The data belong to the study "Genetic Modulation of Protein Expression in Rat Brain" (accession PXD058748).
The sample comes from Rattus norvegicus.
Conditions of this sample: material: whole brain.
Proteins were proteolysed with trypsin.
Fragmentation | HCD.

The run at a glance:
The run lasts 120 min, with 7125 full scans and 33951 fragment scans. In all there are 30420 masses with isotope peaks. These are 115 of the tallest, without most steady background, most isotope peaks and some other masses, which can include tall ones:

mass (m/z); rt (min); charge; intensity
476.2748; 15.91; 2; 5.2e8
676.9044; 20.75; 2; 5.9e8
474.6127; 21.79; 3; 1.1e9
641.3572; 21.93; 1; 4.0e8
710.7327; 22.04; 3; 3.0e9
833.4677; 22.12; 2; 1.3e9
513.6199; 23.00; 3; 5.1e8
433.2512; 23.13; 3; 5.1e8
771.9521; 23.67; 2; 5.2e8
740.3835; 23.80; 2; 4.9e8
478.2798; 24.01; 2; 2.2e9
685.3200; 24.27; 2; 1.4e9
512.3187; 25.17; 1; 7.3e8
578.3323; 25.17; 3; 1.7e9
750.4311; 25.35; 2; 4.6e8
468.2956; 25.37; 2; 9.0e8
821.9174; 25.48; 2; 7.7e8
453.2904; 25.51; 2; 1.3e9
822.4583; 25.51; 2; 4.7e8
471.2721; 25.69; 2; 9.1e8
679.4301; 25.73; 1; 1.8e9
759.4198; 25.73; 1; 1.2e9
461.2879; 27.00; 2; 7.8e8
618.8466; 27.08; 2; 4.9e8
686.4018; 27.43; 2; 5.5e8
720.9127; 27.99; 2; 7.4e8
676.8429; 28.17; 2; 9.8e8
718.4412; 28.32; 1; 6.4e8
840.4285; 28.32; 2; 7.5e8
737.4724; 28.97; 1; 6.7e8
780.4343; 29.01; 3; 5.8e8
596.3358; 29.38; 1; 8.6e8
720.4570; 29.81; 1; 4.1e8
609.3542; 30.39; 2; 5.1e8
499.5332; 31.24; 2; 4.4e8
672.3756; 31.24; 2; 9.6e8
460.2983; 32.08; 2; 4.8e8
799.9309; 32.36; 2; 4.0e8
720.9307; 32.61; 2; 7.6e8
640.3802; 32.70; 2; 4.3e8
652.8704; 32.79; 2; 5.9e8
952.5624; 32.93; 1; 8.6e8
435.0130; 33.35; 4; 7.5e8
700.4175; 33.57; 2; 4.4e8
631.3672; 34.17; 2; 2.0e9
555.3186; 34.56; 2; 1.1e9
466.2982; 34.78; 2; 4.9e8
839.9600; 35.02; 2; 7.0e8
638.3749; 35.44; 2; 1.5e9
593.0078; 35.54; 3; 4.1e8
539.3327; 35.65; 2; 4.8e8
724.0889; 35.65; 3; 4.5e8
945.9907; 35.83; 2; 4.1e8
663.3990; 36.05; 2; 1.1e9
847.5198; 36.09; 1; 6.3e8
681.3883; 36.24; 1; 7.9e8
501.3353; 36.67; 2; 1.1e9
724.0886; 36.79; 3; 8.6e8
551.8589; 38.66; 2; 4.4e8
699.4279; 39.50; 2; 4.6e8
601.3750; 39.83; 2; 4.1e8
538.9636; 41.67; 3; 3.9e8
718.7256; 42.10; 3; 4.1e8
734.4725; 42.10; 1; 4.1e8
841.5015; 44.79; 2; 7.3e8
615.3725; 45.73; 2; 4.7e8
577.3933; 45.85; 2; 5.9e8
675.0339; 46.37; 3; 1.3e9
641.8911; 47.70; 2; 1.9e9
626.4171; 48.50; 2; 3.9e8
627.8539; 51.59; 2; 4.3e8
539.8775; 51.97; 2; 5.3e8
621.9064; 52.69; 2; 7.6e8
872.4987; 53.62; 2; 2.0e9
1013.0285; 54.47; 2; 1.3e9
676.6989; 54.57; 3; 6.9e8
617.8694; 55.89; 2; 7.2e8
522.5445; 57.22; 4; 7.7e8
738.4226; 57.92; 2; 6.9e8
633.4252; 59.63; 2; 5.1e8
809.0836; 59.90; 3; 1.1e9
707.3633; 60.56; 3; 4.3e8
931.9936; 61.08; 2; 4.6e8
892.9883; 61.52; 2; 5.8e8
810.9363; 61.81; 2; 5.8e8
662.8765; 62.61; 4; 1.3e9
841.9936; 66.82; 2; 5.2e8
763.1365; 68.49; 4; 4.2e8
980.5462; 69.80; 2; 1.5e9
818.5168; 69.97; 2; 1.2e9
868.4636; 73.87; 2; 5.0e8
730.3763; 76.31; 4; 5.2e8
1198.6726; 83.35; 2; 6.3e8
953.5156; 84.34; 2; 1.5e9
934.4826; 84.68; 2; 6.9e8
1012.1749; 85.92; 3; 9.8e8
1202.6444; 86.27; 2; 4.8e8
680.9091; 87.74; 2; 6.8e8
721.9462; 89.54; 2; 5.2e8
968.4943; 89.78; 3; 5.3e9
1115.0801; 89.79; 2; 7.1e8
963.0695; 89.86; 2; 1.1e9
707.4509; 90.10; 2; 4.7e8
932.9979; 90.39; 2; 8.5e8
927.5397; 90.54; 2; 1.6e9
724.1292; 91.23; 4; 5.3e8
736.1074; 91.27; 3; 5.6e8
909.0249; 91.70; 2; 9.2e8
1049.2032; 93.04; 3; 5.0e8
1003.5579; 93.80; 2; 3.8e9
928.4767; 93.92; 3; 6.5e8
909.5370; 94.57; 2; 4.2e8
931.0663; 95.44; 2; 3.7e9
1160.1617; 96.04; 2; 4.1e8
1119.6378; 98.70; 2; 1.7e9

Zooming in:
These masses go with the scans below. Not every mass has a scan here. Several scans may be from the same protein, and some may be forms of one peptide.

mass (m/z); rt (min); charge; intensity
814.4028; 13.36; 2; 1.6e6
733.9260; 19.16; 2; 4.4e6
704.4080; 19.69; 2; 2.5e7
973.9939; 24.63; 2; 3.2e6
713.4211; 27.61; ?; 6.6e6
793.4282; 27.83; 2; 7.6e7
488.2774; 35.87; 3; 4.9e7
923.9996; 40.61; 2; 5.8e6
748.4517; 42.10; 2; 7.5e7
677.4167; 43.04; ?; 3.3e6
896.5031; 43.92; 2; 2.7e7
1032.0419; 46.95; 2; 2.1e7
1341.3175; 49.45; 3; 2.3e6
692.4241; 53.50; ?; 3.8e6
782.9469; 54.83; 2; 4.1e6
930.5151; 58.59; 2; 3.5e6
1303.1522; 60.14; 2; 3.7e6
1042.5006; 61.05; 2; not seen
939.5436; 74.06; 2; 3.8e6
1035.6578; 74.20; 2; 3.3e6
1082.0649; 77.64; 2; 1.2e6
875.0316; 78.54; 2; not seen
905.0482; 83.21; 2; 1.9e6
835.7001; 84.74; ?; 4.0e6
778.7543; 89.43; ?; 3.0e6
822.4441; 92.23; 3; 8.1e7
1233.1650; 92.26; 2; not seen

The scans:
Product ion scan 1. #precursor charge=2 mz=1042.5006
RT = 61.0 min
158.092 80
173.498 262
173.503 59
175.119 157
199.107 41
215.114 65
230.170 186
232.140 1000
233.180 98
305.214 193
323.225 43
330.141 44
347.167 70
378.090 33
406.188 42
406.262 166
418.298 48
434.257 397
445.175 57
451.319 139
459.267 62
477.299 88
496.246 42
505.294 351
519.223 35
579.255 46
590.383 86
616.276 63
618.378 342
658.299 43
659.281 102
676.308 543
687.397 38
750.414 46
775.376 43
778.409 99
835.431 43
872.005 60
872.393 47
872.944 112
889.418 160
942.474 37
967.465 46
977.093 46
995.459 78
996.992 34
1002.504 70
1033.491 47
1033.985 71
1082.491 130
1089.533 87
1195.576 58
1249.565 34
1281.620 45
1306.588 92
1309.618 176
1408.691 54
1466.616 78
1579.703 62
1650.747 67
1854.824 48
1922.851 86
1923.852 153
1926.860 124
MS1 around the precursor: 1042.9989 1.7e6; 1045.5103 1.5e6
Fragment matches: y(2) 232.140, y(6) 676.308, b(1) 434.257, b(2) 505.294, b(3) 618.378, whole tag 305.214, b(9) 1309.618, a(1) 406.262, y(8) 889.418, y(1) 175.119, b(7) 1082.491, y(6)-NH3 659.281, b(4) 778.409, y(12) 1306.588, a(2) 477.299, y(10) 1089.533, a(3) 590.383, y(1)-NH3 158.092, y(13) 1466.616, b(6) 995.459, parent-NH3 2+ 1033.985, y(9) 1002.504, y(3) 347.167, y(15) 1650.747, y(2)-NH3 215.114, y(11)-H2O 2+ 616.276, y(14) 1579.703, b(8) 1195.576, internal PTMD 445.175, b(10) 1408.691, y(8)-NH3 872.393, parent-H2O 2+ 1033.491, y(5) 579.255, a(6) 967.465, a(4) 750.414, a(9) 1281.620, y(3)-NH3 330.141, b(5) 835.431, y(6)-H2O 658.299, y(7) 775.376, internal PT 199.107, y(11) 1249.565, internal C[Carbamidomethyl]GC[Carbamidomethyl] 378.090
Assignment: [TMTpro]-EALC[Carbamidomethyl]GC[Carbamidomethyl]SINVPTMDGR
Match confidence: 0.99
Other candidates: nothing close

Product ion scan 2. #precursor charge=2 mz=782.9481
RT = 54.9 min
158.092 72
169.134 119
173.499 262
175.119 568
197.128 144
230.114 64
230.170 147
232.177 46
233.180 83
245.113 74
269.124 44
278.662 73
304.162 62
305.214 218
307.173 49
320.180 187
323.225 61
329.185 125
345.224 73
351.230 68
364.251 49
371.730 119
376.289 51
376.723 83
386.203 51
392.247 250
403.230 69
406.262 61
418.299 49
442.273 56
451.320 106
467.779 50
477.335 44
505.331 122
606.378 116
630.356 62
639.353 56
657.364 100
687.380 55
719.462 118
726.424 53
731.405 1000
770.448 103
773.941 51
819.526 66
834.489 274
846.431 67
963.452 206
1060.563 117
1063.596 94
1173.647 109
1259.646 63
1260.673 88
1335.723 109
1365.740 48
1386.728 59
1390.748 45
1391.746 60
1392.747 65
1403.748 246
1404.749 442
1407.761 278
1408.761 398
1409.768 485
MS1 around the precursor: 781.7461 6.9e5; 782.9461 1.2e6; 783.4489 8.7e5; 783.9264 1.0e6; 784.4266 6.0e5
Fragment matches: y(6) 731.405, y(1) 175.119, b(5) 834.489, b(1) 392.247, whole tag 305.214, b(2) 505.331, b(4) 719.462, y(9) 1060.563, b(3) 606.378, y(10) 1173.647, b(7) 1063.596, y(1)-NH3 158.092, y(3) 403.230, y(7) 846.431, y(2) 304.162, y(5) 630.356, y(3)-NH3 386.203, parent-H2O 2+ 773.941, a(1) 364.251, a(2) 477.335
Assignment: [TMTpro]-SLTLDTQVVER
Match confidence: 0.99
Other candidates: nothing close

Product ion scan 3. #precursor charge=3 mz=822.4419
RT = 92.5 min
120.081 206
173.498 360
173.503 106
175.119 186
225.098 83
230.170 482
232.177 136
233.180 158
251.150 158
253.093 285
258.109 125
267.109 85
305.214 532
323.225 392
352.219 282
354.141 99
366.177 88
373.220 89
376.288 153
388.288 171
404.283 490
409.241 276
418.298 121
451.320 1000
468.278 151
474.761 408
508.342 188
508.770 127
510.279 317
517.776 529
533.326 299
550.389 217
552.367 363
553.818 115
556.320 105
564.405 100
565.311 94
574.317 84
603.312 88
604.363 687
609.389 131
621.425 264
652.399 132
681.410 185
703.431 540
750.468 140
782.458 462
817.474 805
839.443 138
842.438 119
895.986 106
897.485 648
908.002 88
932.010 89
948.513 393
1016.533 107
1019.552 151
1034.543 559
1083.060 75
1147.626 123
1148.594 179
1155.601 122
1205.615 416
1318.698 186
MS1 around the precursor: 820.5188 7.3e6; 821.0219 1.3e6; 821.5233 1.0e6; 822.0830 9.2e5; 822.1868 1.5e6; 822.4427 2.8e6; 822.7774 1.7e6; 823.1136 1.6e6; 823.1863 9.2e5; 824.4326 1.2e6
Fragment matches: y(1) 451.320, b(5) 817.474, b(3) 604.363, y(5) 897.485, y(6) 1034.543, b(4) 703.431, whole tag 305.214, y(6) 2+ 517.776, b(1) 404.283, y(4) 782.458, b(9) 1205.615, b(6) 948.513, y(2) 552.367, b(2) 533.326, internal HD 253.093, b(10) 1318.698, y(3) 681.410, b(8) 1148.594, internal IH 251.150, a(1) 376.288, b(7) 1019.552, y(6)-H2O 2+ 508.770, internal AEG 258.109, y(7) 1147.626, b(13) 2+ 842.438, y(6)-H2O 1016.533, internal HDT 354.141, y(7)-H2O 2+ 565.311, internal IHD 366.177, y(7) 2+ 574.317, internal HD-CO 225.098
Assignment: [TMTpro]-VEAVNMAEGIIHDTETK[TMTpro]
Match confidence: 0.99
Other candidates: nothing close

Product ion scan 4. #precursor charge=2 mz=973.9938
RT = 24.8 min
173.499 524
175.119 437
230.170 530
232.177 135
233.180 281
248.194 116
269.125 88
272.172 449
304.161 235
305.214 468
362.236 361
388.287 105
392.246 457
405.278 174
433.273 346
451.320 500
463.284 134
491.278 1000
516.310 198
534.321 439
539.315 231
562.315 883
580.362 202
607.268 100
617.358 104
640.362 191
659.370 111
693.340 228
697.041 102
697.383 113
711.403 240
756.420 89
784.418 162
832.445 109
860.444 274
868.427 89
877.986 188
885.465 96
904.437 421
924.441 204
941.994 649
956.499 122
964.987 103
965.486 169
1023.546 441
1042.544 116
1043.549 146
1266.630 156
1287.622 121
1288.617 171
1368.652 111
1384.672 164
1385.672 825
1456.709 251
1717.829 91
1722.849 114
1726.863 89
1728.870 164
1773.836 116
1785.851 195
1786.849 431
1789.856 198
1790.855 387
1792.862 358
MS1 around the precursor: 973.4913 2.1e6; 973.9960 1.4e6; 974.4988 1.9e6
Fragment matches: parent-CH4SO 2+ 941.994, y(1) 451.320, whole tag 305.214, y(6) 1023.546, b(1) 362.236, b(2) 433.273, b(7)-CH4SO 860.444, y(3) 711.403, b(7) 924.441, y(2) 580.362, b(3)-CH4SO 516.310, a(2) 405.278, parent-NH3 2+ 965.486, y(9) 1266.630, b(4)-CH4SO 617.358, parent-H2O 2+ 964.987
Assignment: [TMTpro]-GAM[Oxidation]TGGEPSQMEK[TMTpro]
Match confidence: 0.75
Other candidates: [TMTpro]-GATM[Oxidation]GGEPSQMEK[TMTpro], 0.25

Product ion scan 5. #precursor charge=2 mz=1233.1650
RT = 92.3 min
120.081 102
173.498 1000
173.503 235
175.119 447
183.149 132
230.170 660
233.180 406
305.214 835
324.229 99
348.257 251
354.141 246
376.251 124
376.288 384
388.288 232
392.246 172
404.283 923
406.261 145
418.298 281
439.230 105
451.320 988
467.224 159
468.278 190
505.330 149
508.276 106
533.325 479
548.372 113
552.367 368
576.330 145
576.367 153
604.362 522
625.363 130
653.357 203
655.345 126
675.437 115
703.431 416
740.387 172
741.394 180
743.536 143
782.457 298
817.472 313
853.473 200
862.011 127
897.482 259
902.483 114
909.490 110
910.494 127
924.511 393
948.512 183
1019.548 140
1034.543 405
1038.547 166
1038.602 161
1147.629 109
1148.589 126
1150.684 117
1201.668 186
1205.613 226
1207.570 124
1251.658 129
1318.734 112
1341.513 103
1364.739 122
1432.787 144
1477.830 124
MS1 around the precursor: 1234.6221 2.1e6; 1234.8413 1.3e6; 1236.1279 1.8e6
The same neutral mass as scan 3, at another charge and at about the same time. Shared peaks include scan 3's b(8), b(9), y(1), y(2), y(4), y(5), y(6) and y(7).
Fragment matches: y(1) 451.320, b(1) 404.283, whole tag 305.214, b(3) 604.362, b(2) 533.325, b(4) 703.431, y(6) 1034.543, a(1) 376.288, y(2) 552.367, b(5) 817.472, y(4) 782.457, y(5) 897.482, internal HDT 354.141, b(9) 1205.613, b(6) 948.512, internal IHDT 467.224, a(3) 576.367, a(2) 505.330, b(7) 1019.548, b(8) 1148.589, a(4) 675.437, y(7) 1147.629
Assignment: [TMTpro]-VEAVNMAEGIIHDTETK[TMTpro]
Match confidence: 0.99
Other candidates: nothing close

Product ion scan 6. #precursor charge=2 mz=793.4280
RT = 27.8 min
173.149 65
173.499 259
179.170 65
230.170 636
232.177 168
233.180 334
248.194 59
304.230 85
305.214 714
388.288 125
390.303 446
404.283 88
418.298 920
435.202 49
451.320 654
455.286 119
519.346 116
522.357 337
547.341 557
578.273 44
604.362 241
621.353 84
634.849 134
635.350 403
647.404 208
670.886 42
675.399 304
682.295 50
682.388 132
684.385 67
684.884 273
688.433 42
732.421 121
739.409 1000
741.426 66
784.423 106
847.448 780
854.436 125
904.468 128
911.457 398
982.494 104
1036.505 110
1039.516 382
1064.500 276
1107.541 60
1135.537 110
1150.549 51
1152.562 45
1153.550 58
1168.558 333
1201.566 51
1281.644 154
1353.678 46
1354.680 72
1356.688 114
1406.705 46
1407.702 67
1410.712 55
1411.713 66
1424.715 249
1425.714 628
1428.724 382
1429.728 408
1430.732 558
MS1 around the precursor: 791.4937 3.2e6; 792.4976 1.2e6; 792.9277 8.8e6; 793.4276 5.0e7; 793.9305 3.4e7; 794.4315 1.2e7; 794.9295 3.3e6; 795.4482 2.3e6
Fragment matches: y(4) 739.409, b(1) 418.298, b(6) 847.448, whole tag 305.214, y(1) 451.320, b(2) 547.341, a(1) 390.303, y(6) 911.457, y(8) 1039.516, y(2) 522.357, y(9) 1168.558, b(4) 675.399, b(8) 1064.500, b(3) 604.362, a(4) 647.404, y(3) 682.388, b(7) 904.468, y(5) 854.436, b(5) 732.421, a(2) 519.346, b(9) 1135.537, a(8) 1036.505, parent-H2O 2+ 784.423, y(7) 982.494, a(9) 1107.541, y(9)-H2O 1150.549
Assignment: [TMTpro]-LEGAGDGC[Carbamidomethyl]AK[TMTpro]
Match confidence: 0.99
Other candidates: nothing close

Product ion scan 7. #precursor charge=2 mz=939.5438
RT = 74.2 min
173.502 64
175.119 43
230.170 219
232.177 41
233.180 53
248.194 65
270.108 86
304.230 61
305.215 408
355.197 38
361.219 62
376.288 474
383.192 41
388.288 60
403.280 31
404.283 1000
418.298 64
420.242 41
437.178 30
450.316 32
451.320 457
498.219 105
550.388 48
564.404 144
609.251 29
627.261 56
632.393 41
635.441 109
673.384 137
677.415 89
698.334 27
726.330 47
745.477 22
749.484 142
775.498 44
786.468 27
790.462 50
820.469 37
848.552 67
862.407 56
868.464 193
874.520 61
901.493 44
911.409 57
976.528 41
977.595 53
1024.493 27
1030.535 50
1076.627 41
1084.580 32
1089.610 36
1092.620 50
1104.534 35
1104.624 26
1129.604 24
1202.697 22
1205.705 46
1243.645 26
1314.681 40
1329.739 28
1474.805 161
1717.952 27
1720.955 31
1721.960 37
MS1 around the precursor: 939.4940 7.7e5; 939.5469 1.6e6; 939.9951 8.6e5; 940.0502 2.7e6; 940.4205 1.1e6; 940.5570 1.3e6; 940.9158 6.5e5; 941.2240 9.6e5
Fragment matches: b(1) 404.283, a(1) 376.288, y(1) 451.320, whole tag 305.215, y(11) 1474.805, y(2) 564.404, y(4) 749.484, b(4) 673.384, y(3) 635.441, internal PGDID 498.219, internal PGD 270.108, y(5) 848.552, internal PGDIDE 627.261, y(6) 977.595, y(7) 1092.620, b(7) 1030.535, y(8) 1205.705, b(6) 901.493, internal PGDI 383.192, b(10) 1314.681, b(5) 786.468, b(9) 1243.645, b(8) 1129.604
Assignment: [TMTpro]-VPGDIDEVNALK[TMTpro]
Match confidence: 0.99
Other candidates: nothing close

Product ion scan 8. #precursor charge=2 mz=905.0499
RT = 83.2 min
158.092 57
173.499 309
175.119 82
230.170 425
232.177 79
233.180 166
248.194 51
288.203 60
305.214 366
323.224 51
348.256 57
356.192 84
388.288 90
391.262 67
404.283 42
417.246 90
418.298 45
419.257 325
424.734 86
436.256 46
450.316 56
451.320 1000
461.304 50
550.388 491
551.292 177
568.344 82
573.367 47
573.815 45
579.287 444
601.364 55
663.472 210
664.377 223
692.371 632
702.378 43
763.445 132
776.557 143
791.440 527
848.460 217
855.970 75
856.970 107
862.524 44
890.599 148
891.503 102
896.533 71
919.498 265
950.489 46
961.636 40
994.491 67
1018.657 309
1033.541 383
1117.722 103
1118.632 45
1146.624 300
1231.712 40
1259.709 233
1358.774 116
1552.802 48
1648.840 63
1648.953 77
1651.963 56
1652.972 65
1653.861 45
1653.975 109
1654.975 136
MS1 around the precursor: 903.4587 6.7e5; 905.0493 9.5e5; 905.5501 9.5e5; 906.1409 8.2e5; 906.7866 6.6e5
Fragment matches: y(1) 451.320, b(3) 692.371, b(4) 791.440, y(2) 550.388, b(2) 579.287, b(7) 1033.541, whole tag 305.214, b(1) 419.257, y(7) 1018.657, b(8) 1146.624, b(6) 919.498, b(9) 1259.709, a(3) 664.377, b(5) 848.460, y(3) 663.472, a(2) 551.292, y(5) 890.599, y(4) 776.557, a(4) 763.445, b(10) 1358.774, y(8) 1117.722, a(6) 891.503, internal GANL 356.192, parent-NH3 2+ 896.533, a(1) 391.262, a(8) 1118.632, y(6) 961.636, a(9) 1231.712
Assignment: [TMTpro]-NC[Carbamidomethyl]LVGANLLVK[TMTpro]
Match confidence: 0.99
Other candidates: nothing close

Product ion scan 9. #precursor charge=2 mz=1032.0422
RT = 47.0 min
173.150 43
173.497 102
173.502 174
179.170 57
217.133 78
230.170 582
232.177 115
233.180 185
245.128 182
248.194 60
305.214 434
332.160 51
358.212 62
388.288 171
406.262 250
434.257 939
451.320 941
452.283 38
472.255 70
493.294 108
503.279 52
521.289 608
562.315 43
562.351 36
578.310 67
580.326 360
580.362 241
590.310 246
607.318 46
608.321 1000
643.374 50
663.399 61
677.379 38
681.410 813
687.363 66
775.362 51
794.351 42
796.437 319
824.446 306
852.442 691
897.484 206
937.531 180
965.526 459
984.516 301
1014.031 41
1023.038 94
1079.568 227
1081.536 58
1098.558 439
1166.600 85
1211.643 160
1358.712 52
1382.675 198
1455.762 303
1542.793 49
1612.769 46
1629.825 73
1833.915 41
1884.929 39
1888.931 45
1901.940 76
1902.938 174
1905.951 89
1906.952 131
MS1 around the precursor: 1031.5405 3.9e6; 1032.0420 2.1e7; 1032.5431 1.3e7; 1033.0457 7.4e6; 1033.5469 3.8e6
Fragment matches: b(3) 608.321, y(1) 451.320, b(1) 434.257, y(3) 681.410, b(5) 852.442, b(2) 521.289, b(6) 965.526, y(7) 1098.558, whole tag 305.214, a(3) 580.326, y(4) 796.437, a(5) 824.446, y(10) 1455.762, y(6) 984.516, a(1) 406.262, b(3)-H2O 590.310, y(2) 580.362, b(7) 1079.568, y(5) 897.484, b(10) 1382.675, internal PF 245.128, a(6) 937.531, y(8) 1211.643, a(2) 493.294, parent-H2O 2+ 1023.038, b(8) 1166.600, internal PF-CO 217.133, y(12) 1629.825, internal PFIN 472.255, b(4)-H2O 687.363, internal PFI 358.212, y(3)-H2O 663.399, y(7)-NH3 1081.536, y(9) 1358.712, b(2)-H2O 503.279, internal SPF 332.160, y(11) 1542.793, b(12) 1612.769, y(2)-H2O 562.351
Assignment: [TMTpro]-ESSPFINSTDTEK[TMTpro]
Match confidence: 0.99
Other candidates: nothing close

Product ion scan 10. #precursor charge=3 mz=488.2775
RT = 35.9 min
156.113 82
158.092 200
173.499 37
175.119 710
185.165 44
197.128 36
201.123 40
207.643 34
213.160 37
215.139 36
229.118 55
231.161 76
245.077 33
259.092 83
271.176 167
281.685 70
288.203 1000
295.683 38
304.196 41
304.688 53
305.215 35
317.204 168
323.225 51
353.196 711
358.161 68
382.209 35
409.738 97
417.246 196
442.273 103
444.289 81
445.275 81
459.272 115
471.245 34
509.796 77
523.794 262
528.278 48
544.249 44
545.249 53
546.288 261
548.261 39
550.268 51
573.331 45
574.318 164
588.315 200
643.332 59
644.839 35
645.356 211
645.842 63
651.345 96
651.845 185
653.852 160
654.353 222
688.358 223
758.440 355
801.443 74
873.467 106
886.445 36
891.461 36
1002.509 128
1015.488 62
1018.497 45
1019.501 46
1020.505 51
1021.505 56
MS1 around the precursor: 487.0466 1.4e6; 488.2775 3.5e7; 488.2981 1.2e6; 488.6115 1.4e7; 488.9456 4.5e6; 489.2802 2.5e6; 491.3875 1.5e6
Fragment matches: y(2) 288.203, b(3) 2+ 353.196, y(1) 175.119, y(6) 758.440, b(6) 2+ 523.794, y(4) 546.288, b(3)-NH3 688.358, y(5) 645.356, b(7) 2+ 588.315, y(1)-NH3 158.092, y(3) 417.246, y(2)-NH3 271.176, y(8) 1002.509, b(5) 2+ 459.272, y(7) 873.467, b(4) 2+ 409.738, internal EE 259.092, b(1) 2+ 231.161, b(4)-NH3 801.443, internal EDL 358.161, internal DL 229.118, y(4)-H2O 528.278, b(2)-NH3 573.331, internal LV-CO 185.165, internal DL-CO 201.123, b(2) 2+ 295.683, internal LV 213.160, whole tag 305.215, internal LVEE 471.245, internal ED 245.077
Assignment: [TMTpro]-REDLVEEIR
Match confidence: 0.99
Other candidates: nothing close

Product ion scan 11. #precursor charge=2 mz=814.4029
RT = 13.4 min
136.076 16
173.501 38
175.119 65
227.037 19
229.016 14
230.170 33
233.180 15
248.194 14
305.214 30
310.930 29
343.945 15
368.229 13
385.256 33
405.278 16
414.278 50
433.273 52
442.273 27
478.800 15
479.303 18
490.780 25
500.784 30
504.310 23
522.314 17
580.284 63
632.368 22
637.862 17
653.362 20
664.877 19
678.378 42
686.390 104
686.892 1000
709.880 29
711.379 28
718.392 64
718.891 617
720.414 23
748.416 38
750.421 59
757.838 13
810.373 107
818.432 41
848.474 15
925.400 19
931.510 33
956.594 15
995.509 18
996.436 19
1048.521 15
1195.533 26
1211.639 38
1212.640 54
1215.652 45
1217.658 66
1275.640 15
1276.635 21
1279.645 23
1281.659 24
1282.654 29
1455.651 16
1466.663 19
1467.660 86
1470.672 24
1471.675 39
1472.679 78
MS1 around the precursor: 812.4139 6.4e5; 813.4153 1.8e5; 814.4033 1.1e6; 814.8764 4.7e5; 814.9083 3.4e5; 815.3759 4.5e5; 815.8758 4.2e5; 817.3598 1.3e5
Fragment matches: y(7) 810.373, y(1) 175.119, y(5) 580.284, b(1) 433.273, b(5) 818.432, whole tag 305.214, y(11) 1195.533, b(2) 504.310, b(3) 632.368, y(9) 996.436, y(8) 925.400, Imm-Y 136.076, a(1) 405.278, b(7) 1048.521
Assignment: [TMTpro]-QAQADTEGGYQR
Match confidence: 0.99
Other candidates: nothing close

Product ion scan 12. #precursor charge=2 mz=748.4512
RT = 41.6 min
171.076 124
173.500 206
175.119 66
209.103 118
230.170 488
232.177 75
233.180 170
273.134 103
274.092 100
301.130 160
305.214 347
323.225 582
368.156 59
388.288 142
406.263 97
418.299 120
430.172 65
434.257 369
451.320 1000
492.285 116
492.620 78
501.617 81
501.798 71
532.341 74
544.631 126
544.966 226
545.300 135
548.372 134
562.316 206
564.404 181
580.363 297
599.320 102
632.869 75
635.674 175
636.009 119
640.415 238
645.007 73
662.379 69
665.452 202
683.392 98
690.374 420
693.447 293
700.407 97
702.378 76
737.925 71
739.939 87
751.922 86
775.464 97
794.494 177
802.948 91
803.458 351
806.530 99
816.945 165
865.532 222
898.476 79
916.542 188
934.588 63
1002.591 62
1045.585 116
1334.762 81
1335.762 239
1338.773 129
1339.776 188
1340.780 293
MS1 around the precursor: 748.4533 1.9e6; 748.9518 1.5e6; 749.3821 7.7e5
Fragment matches: y(1) 451.320, b(3) 690.374, b(1) 434.257, b(4) 803.458, whole tag 305.214, y(2) 580.363, y(3) 693.447, b(2) 562.316, b(5) 916.542, b(6) 1045.585, y(4) 806.530, a(4) 775.464, a(1) 406.263, parent-NH3 2+ 739.939, a(3) 662.379, y(5) 934.588
Assignment: [TMTpro]-EQQILEK[TMTpro]
Match confidence: 0.99
Other candidates: nothing close

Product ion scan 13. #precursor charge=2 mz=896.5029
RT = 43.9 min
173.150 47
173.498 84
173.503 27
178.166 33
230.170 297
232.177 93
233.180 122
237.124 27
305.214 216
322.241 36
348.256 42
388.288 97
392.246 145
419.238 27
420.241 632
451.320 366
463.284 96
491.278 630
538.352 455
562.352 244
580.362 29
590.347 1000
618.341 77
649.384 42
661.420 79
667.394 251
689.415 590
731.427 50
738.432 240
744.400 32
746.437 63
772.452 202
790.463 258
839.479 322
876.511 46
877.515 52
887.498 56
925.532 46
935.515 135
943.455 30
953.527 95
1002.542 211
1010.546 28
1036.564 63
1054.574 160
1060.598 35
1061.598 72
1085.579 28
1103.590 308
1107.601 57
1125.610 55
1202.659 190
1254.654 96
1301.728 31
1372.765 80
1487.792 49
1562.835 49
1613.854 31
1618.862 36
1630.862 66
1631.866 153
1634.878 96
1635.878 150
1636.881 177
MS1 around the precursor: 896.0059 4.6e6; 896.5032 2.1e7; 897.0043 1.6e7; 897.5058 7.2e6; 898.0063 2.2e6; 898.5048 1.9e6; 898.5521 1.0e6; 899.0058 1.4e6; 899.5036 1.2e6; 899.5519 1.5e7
Fragment matches: b(3) 590.347, b(1) 420.241, b(2) 491.278, b(4) 689.415, y(2) 538.352, y(1) 451.320, y(5) 839.479, y(7) 1103.590, b(5) 790.463, y(3) 667.394, a(3) 562.352, y(4) 738.432, whole tag 305.214, y(6) 1002.542, b(5)-H2O 772.452, y(8) 1202.659, b(7) 1054.574, a(1) 392.246, b(6)-H2O 935.515, a(2) 463.284, b(9) 1254.654, b(6) 953.527, y(10) 1372.765, a(4) 661.420, b(7)-H2O 1036.564, b(8)-H2O 1107.601, parent-H2O 2+ 887.498, b(8) 1125.610, a(6) 925.532, y(3)-H2O 649.384, y(9) 1301.728, y(7)-H2O 1085.579
Assignment: [TMTpro]-DAVVTYTAESK[TMTpro]
Match confidence: 0.99
Other candidates: nothing close

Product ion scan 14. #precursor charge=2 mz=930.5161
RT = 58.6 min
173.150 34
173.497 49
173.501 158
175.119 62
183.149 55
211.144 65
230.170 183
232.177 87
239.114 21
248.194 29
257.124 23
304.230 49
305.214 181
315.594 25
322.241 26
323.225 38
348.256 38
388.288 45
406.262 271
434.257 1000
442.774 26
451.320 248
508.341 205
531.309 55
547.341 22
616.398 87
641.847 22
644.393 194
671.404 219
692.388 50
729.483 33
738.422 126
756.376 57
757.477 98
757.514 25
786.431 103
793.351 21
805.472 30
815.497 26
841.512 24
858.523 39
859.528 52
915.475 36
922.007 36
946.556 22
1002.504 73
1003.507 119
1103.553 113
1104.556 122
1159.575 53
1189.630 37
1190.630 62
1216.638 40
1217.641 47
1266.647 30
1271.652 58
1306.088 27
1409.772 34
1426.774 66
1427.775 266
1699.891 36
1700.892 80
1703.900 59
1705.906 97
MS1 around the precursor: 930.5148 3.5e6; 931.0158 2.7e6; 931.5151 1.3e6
Fragment matches: b(1) 434.257, a(1) 406.262, y(1) 451.320, y(3) 671.404, y(2) 508.341, b(3) 644.393, whole tag 305.214, y(7) 13C 1104.556, y(7) 1103.553, y(4) 786.431, b(4) 757.477, a(3) 616.398, y(6) 1002.504, y(10) 1426.774, internal PL 211.144, internal PL-CO 183.149, b(2) 531.309, y(8) 13C 1217.641, y(8) 1216.638, b(5) 858.523, b(8) 1189.630, y(5) 915.475, parent-NH3 2+ 922.007, a(4) 729.483
Assignment: [TMTpro]-EPLLTSEDYGK[TMTpro]
Match confidence: 0.99
Other candidates: nothing close

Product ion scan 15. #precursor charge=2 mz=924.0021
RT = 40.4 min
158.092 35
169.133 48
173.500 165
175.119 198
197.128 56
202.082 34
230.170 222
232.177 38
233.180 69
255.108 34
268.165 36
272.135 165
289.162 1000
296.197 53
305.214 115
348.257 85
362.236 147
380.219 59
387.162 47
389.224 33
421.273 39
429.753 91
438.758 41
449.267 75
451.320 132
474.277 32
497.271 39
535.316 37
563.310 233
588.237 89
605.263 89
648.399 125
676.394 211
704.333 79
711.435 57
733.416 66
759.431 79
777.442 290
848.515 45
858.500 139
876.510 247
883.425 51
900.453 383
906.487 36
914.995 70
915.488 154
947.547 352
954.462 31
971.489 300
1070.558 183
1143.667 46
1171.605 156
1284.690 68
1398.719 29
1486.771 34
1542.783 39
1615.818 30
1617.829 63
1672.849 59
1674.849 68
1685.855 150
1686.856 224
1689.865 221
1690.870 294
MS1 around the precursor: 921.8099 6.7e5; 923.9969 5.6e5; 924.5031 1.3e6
Fragment matches: y(2) 289.162, y(8) 900.453, b(7) 947.547, y(9) 971.489, b(5) 777.442, b(6) 876.510, b(3) 563.310, b(4) 676.394, y(1) 175.119, y(10) 1070.558, y(2)-NH3 272.135, y(11) 1171.605, parent-NH3 2+ 915.488, b(1) 362.236, b(6)-H2O 858.500, a(4) 648.399, whole tag 305.214, y(5) 605.263, y(5)-NH3 588.237, b(5)-H2O 759.431, y(6) 704.333, b(2) 449.267, parent-H2O 2+ 914.995, y(12) 1284.690, internal PV 197.128, internal PVV 296.197, y(8)-NH3 883.425, internal PV-CO 169.133, y(3)-NH3 387.162, b(9) 1143.667, a(6) 848.515, internal PVVNS 497.271, a(2) 421.273, a(3) 535.316, internal VAP 268.165, y(1)-NH3 158.092, internal SN 202.082, y(9)-NH3 954.462
Assignment: [TMTpro]-GSNLTVAPVVNSDNR
Match confidence: 0.99
Other candidates: nothing close

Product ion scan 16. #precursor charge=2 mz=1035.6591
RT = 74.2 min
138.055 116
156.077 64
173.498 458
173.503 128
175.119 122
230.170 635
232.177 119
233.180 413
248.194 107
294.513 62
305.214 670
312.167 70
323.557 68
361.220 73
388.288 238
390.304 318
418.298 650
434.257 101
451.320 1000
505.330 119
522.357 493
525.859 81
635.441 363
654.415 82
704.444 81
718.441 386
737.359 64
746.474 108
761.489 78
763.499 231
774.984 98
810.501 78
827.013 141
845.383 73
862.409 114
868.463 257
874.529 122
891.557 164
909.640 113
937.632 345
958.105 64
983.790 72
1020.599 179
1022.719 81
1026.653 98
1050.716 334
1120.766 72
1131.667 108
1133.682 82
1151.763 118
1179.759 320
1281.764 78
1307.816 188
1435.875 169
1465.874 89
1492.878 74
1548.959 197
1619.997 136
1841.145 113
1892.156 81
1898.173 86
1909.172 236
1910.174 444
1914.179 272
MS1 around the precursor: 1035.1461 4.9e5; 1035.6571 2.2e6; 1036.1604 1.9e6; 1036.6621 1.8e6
Fragment matches: y(1) 451.320, whole tag 305.214, b(1) 418.298, y(2) 522.357, b(7) 2+ 718.441, y(3) 635.441, b(3) 937.632, b(4) 1050.716, b(5) 1179.759, a(1) 390.304, y(4) 763.499, b(8) 1548.959, b(6) 1307.816, y(6) 1020.599, b(7) 1435.875, y(5) 891.557, y(9) 2+ 827.013, b(9) 1619.997, y(5)-NH3 874.529, b(2) 505.330, a(5) 1151.763, a(3) 909.640, y(4)-NH3 746.474, parent-H2O 2+ 1026.653, b(8) 2+ 774.984, y(7) 1133.682, b(6) 2+ 654.415, a(4) 1022.719, b(9) 2+ 810.501
Assignment: [TMTpro]-ISK[TMTpro]LEQQLAK[TMTpro]
Match confidence: 0.99
Other candidates: nothing close

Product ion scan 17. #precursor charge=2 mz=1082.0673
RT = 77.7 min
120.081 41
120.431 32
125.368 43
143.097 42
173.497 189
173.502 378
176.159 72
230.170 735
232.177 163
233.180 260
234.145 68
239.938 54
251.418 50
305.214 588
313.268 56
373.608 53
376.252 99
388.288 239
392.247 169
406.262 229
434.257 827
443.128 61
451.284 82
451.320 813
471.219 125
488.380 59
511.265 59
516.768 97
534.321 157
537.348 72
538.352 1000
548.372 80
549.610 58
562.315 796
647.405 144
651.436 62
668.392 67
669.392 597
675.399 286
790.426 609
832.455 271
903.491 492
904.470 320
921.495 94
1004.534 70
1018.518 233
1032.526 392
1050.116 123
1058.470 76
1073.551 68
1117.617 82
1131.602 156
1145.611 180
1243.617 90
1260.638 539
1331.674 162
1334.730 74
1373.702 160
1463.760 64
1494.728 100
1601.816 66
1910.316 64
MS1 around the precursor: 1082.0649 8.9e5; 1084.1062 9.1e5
Fragment matches: y(2) 538.352, b(1) 434.257, y(1) 451.320, b(2) 562.315, b(4) 790.426, y(3) 669.392, whole tag 305.214, b(8) 1260.638, y(5) 903.491, b(6) 1032.526, b(5) 904.470, b(3) 675.399, y(4) 832.455, y(6) 1018.518, a(1) 406.262, b(7) 1145.611, b(9) 1331.674, y(9) 1373.702, a(2) 534.321, y(7) 1131.602, a(3) 647.405, internal QLDN 471.219, b(10) 1494.728, b(8)-NH3 1243.617, a(7) 1117.617, a(6) 1004.534, parent-NH3 2+ 1073.551, y(11) 1601.816
Assignment: [TMTpro]-EQLDNQLDAYMSK[TMTpro]
Match confidence: 0.99
Other candidates: nothing close

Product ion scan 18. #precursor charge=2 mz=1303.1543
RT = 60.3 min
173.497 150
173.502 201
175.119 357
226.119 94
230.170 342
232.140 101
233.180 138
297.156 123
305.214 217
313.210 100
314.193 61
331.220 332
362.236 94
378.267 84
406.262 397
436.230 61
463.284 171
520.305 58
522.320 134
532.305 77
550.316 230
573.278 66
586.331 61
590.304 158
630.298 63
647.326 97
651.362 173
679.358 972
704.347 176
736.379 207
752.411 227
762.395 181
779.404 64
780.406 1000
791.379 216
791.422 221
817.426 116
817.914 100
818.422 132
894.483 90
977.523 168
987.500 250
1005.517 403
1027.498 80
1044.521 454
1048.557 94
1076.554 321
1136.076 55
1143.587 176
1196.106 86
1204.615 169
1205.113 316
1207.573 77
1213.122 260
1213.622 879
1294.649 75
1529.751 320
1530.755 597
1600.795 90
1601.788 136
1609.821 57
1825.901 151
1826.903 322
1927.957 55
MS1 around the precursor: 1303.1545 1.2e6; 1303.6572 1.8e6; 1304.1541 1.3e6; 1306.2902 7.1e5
Fragment matches: b(5) 780.406, b(4) 679.358, y(12) 1044.521, b(7) 1005.517, b(1) 406.262, y(1) 175.119, y(20) 13C 1826.903, b(8) 1076.554, y(17) 1529.751, y(11) 987.500, b(3) 550.316, a(5) 752.411, whole tag 305.214, y(9) 791.379, b(5)-H2O 762.395, y(8) 704.347, y(13) 1143.587, a(4) 651.362, b(2) 463.284, a(7) 977.523, y(6) 590.304, y(20) 1825.901, b(14)-NH3 1601.788, a(3) 522.320, internal PQA 297.156, y(2) 232.140, y(7) 647.326, internal PQ 226.119, a(8) 1048.557, y(18) 1600.795, a(1) 378.267, y(12)-NH3 1027.498, b(3)-H2O 532.305, parent-NH3 2+ 1294.649, y(6)-NH3 573.278, y(7)-NH3 630.298, y(4) 436.230
Assignment: [TMTpro]-TGSETPQAPMSAVGPVSGGPGGFGR
Match confidence: 0.99
Other candidates: nothing close

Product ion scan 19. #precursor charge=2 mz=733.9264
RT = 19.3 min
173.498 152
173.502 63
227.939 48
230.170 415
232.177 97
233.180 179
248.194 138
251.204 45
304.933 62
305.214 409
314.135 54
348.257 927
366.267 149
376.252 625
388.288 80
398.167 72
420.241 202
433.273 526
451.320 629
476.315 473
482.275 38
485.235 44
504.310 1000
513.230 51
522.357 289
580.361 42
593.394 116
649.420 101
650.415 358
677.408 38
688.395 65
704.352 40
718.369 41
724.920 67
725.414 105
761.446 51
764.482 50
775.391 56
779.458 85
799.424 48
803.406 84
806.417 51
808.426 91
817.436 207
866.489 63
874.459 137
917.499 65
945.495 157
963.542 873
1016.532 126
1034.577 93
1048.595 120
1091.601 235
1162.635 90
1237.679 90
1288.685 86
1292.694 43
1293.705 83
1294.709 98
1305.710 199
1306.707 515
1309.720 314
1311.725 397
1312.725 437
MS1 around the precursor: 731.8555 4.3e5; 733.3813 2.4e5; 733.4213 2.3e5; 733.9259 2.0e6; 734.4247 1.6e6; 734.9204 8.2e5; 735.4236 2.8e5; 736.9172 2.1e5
Fragment matches: b(3) 504.310, a(1) 348.257, y(7) 963.542, y(1) 451.320, b(1) 376.252, b(2) 433.273, a(3) 476.315, whole tag 305.214, y(4) 650.415, y(2) 522.357, y(9) 1091.601, b(6) 817.436, b(8) 945.495, b(7) 874.459, b(9) 1016.532, y(3) 593.394, parent-NH3 2+ 725.414, y(8) 1034.577, y(5) 779.458, parent-H2O 2+ 724.920, a(8) 917.499, b(5) 688.395, y(6) 866.489, internal PSE 314.135, y(5)-H2O 761.446, internal PSEGAA 513.230, b(6)-H2O 799.424, y(7) 2+ 482.275
Assignment: [TMTpro]-AGAPSEGAAK[TMTpro]
Match confidence: 0.99
Other candidates: nothing close

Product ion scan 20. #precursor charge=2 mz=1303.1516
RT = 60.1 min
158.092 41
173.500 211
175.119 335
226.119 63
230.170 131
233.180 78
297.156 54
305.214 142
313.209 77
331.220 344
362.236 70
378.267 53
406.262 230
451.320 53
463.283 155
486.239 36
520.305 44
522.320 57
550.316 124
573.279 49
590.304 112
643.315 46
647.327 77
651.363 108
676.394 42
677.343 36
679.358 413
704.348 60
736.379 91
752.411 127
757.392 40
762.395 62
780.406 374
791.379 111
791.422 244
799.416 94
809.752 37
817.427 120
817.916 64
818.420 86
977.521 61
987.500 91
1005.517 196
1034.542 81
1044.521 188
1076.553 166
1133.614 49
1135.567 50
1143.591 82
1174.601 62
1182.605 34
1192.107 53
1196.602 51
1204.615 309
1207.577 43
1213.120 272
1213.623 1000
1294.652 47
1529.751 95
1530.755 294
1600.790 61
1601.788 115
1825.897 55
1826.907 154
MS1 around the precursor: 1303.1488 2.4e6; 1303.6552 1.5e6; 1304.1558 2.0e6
The same precursor as scan 18 and at about the same time. Shared peaks include scan 18's y(8), y(9), y(11), y(12), y(13), y(17), y(18) and y(20).
Fragment matches: b(4) 679.358, b(5) 780.406, y(1) 175.119, b(1) 406.262, b(7) 1005.517, y(12) 1044.521, b(8) 1076.553, b(2) 463.283, whole tag 305.214, a(5) 752.411, b(3) 550.316, b(14)-NH3 1601.788, y(6) 590.304, y(9) 791.379, a(4) 651.363, y(17) 1529.751, y(11) 987.500, y(13) 1143.591, y(7) 647.327, internal PQ 226.119, b(5)-H2O 762.395, y(18) 1600.790, a(7) 977.521, y(8) 704.348, a(3) 522.320, y(20) 1825.897, internal PQA 297.156, a(1) 378.267, y(6)-NH3 573.279, parent-NH3 2+ 1294.652, y(1)-NH3 158.092, internal PMSAV 486.239
Assignment: [TMTpro]-TGSETPQAPMSAVGPVSGGPGGFGR
Match confidence: 0.99
Other candidates: nothing close

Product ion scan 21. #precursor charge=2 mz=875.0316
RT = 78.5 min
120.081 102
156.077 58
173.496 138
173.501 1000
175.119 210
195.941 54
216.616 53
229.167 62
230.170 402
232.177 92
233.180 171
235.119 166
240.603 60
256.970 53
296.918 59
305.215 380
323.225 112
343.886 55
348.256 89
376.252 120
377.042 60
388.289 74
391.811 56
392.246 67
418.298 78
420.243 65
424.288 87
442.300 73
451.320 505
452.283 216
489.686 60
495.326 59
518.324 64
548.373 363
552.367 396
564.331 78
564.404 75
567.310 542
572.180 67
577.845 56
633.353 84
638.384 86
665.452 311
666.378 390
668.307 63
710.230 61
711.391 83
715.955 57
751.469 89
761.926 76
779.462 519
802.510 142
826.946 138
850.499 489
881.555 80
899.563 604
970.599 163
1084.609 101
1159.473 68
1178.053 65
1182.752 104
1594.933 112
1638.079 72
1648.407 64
Fragment matches: y(5) 899.563, b(2) 567.310, b(4) 779.462, y(1) 451.320, b(5) 850.499, y(2) 552.367, b(3) 666.378, whole tag 305.215, y(3) 665.452, b(1) 452.283, internal PH 235.119, y(6) 970.599, y(4) 802.510, y(8) 1182.752, Imm-F 120.081, b(7) 1084.609, a(4) 751.469, a(1) 424.288, a(3) 638.384, y(5)-H2O 881.555
Assignment: [TMTpro]-FDVLAPHLTK[TMTpro]
Match confidence: 0.99
Other candidates: nothing close

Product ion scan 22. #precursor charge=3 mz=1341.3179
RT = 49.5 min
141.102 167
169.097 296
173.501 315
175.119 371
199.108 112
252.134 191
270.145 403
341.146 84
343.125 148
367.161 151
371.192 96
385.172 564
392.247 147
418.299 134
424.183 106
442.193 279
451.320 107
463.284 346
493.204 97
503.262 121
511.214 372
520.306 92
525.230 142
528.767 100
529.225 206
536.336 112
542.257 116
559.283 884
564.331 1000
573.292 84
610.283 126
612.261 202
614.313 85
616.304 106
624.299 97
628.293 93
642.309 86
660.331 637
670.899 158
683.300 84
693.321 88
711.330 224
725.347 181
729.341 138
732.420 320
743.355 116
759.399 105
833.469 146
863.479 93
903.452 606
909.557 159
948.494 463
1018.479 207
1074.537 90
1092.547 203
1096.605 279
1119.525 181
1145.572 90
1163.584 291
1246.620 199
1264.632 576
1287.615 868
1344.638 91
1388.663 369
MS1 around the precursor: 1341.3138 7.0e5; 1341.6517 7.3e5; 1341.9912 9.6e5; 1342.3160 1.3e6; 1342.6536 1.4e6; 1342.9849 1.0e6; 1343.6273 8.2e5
Fragment matches: b(3) 564.331, y(5) 559.283, y(13) 1287.615, y(6) 660.331, y(9) 903.452, b(11) 1264.632, internal PATD 385.172, b(7) 948.494, internal ATP 270.145, y(1) 175.119, y(14) 1388.663, b(2) 463.284, b(5) 732.420, internal PA 169.097, b(10) 1163.584, internal PATDG 442.193, y(10) 1018.479, internal PATDGS 529.225, b(9) 1092.547, b(11)-H2O 1246.620, internal ATP-H2O 252.134, y(11) 1119.525, internal PA-CO 141.102, b(1) 392.247, b(6) 833.469, y(5)-NH3 542.257, internal TP 199.108, a(3) 536.336, y(7) 759.399, internal TPAT 371.192, b(9)-H2O 1074.537, b(10)-H2O 1145.572
Assignment: [TMTpro]-SATPATDGSATPATDGSVTPATDGSITPATDGSVTPATDR
Match confidence: 0.90
Other candidates: nothing close

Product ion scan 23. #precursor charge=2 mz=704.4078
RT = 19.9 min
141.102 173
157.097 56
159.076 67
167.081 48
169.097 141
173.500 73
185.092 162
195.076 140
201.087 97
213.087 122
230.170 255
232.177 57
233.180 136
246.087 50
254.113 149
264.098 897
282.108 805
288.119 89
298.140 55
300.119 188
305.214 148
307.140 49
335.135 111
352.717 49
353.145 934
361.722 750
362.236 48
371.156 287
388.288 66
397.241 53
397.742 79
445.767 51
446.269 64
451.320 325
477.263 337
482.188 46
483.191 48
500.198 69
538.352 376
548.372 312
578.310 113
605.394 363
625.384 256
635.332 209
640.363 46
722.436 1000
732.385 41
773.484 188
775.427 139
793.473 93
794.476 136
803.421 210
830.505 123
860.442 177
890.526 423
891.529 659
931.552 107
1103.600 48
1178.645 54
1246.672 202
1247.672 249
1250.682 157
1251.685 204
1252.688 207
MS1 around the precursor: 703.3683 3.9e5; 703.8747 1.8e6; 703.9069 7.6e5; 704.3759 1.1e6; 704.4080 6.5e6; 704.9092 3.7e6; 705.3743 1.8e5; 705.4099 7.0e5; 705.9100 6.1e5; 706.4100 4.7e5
Fragment matches: y(3) 605.394, b(2) 477.263, y(1) 451.320, y(2) 548.372, b(6) 803.421, b(4) 635.332, y(5) 773.484, b(7) 860.442, whole tag 305.214, a(6) 775.427, y(6) 830.505, b(3) 578.310, y(7) 931.552, b(1) 362.236, b(5) 732.385
Assignment: [TMTpro]-GDTGPAGPK[TMTpro]
Match confidence: 0.99
Other candidates: nothing close

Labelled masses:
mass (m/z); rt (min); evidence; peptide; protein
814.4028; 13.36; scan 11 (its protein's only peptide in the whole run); [TMTpro]-QAQADTEGGYQR; Nrsn1 (rests on one peptide)
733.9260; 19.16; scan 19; [TMTpro]-AGAPSEGAAK[TMTpro]; Map7d2
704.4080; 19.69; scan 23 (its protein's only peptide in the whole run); [TMTpro]-GDTGPAGPK[TMTpro]; Col1a1 (rests on one peptide)
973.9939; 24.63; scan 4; [TMTpro]-GAM[Oxidation]TGGEPSQMEK[TMTpro] (uncertain); Map7d2, if the peptide is right
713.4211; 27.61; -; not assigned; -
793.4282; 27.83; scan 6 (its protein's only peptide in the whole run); [TMTpro]-LEGAGDGC[Carbamidomethyl]AK[TMTpro]; Add1 (rests on one peptide)
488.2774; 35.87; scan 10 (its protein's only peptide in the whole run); [TMTpro]-REDLVEEIR; Hars1 (rests on one peptide)
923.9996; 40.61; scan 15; [TMTpro]-GSNLTVAPVVNSDNR; Arhgap21
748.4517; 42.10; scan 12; [TMTpro]-EQQILEK[TMTpro]; Map7d2 (or a close relative)
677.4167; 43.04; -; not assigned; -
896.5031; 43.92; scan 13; [TMTpro]-DAVVTYTAESK[TMTpro]; Slc12a2
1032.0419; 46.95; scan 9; [TMTpro]-ESSPFINSTDTEK[TMTpro]; Slc12a5 (or a close relative)
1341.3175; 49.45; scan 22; [TMTpro]-SATPATDGSATPATDGSVTPATDGSITPATDGSVTPATDR; Camkv
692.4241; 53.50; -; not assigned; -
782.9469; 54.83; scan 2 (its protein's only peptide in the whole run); [TMTpro]-SLTLDTQVVER; Serac1 (rests on one peptide)
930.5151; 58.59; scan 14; [TMTpro]-EPLLTSEDYGK[TMTpro]; Spta1
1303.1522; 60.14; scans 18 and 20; [TMTpro]-TGSETPQAPMSAVGPVSGGPGGFGR; Pspc1
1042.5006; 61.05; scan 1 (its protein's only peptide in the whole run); [TMTpro]-EALC[Carbamidomethyl]GC[Carbamidomethyl]SINVPTMDGR; Dnajb4 (rests on one peptide)
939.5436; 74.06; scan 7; [TMTpro]-VPGDIDEVNALK[TMTpro]; Arhgap39
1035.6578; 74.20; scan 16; [TMTpro]-ISK[TMTpro]LEQQLAK[TMTpro]; Coro1c
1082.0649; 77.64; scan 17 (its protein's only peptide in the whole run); [TMTpro]-EQLDNQLDAYMSK[TMTpro]; Chtop (rests on one peptide)
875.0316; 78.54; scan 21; [TMTpro]-FDVLAPHLTK[TMTpro]; Myo18a
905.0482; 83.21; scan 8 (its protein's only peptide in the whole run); [TMTpro]-NC[Carbamidomethyl]LVGANLLVK[TMTpro]; Ntrk3 (rests on one peptide)
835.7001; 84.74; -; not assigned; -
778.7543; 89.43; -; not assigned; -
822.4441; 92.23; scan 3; [TMTpro]-VEAVNMAEGIIHDTETK[TMTpro]; Hspa9
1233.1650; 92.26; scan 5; [TMTpro]-VEAVNMAEGIIHDTETK[TMTpro]; Hspa9

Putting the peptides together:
- Scans 12 and 19: 2 peptides of MAP7 domain-containing protein 2 (Map7d2, D4A4L4). These scans cover residues 13-22 and 77-83 of its 763 residues. 1 of the peptides could also come from a close relative. Scan 4 may belong here too.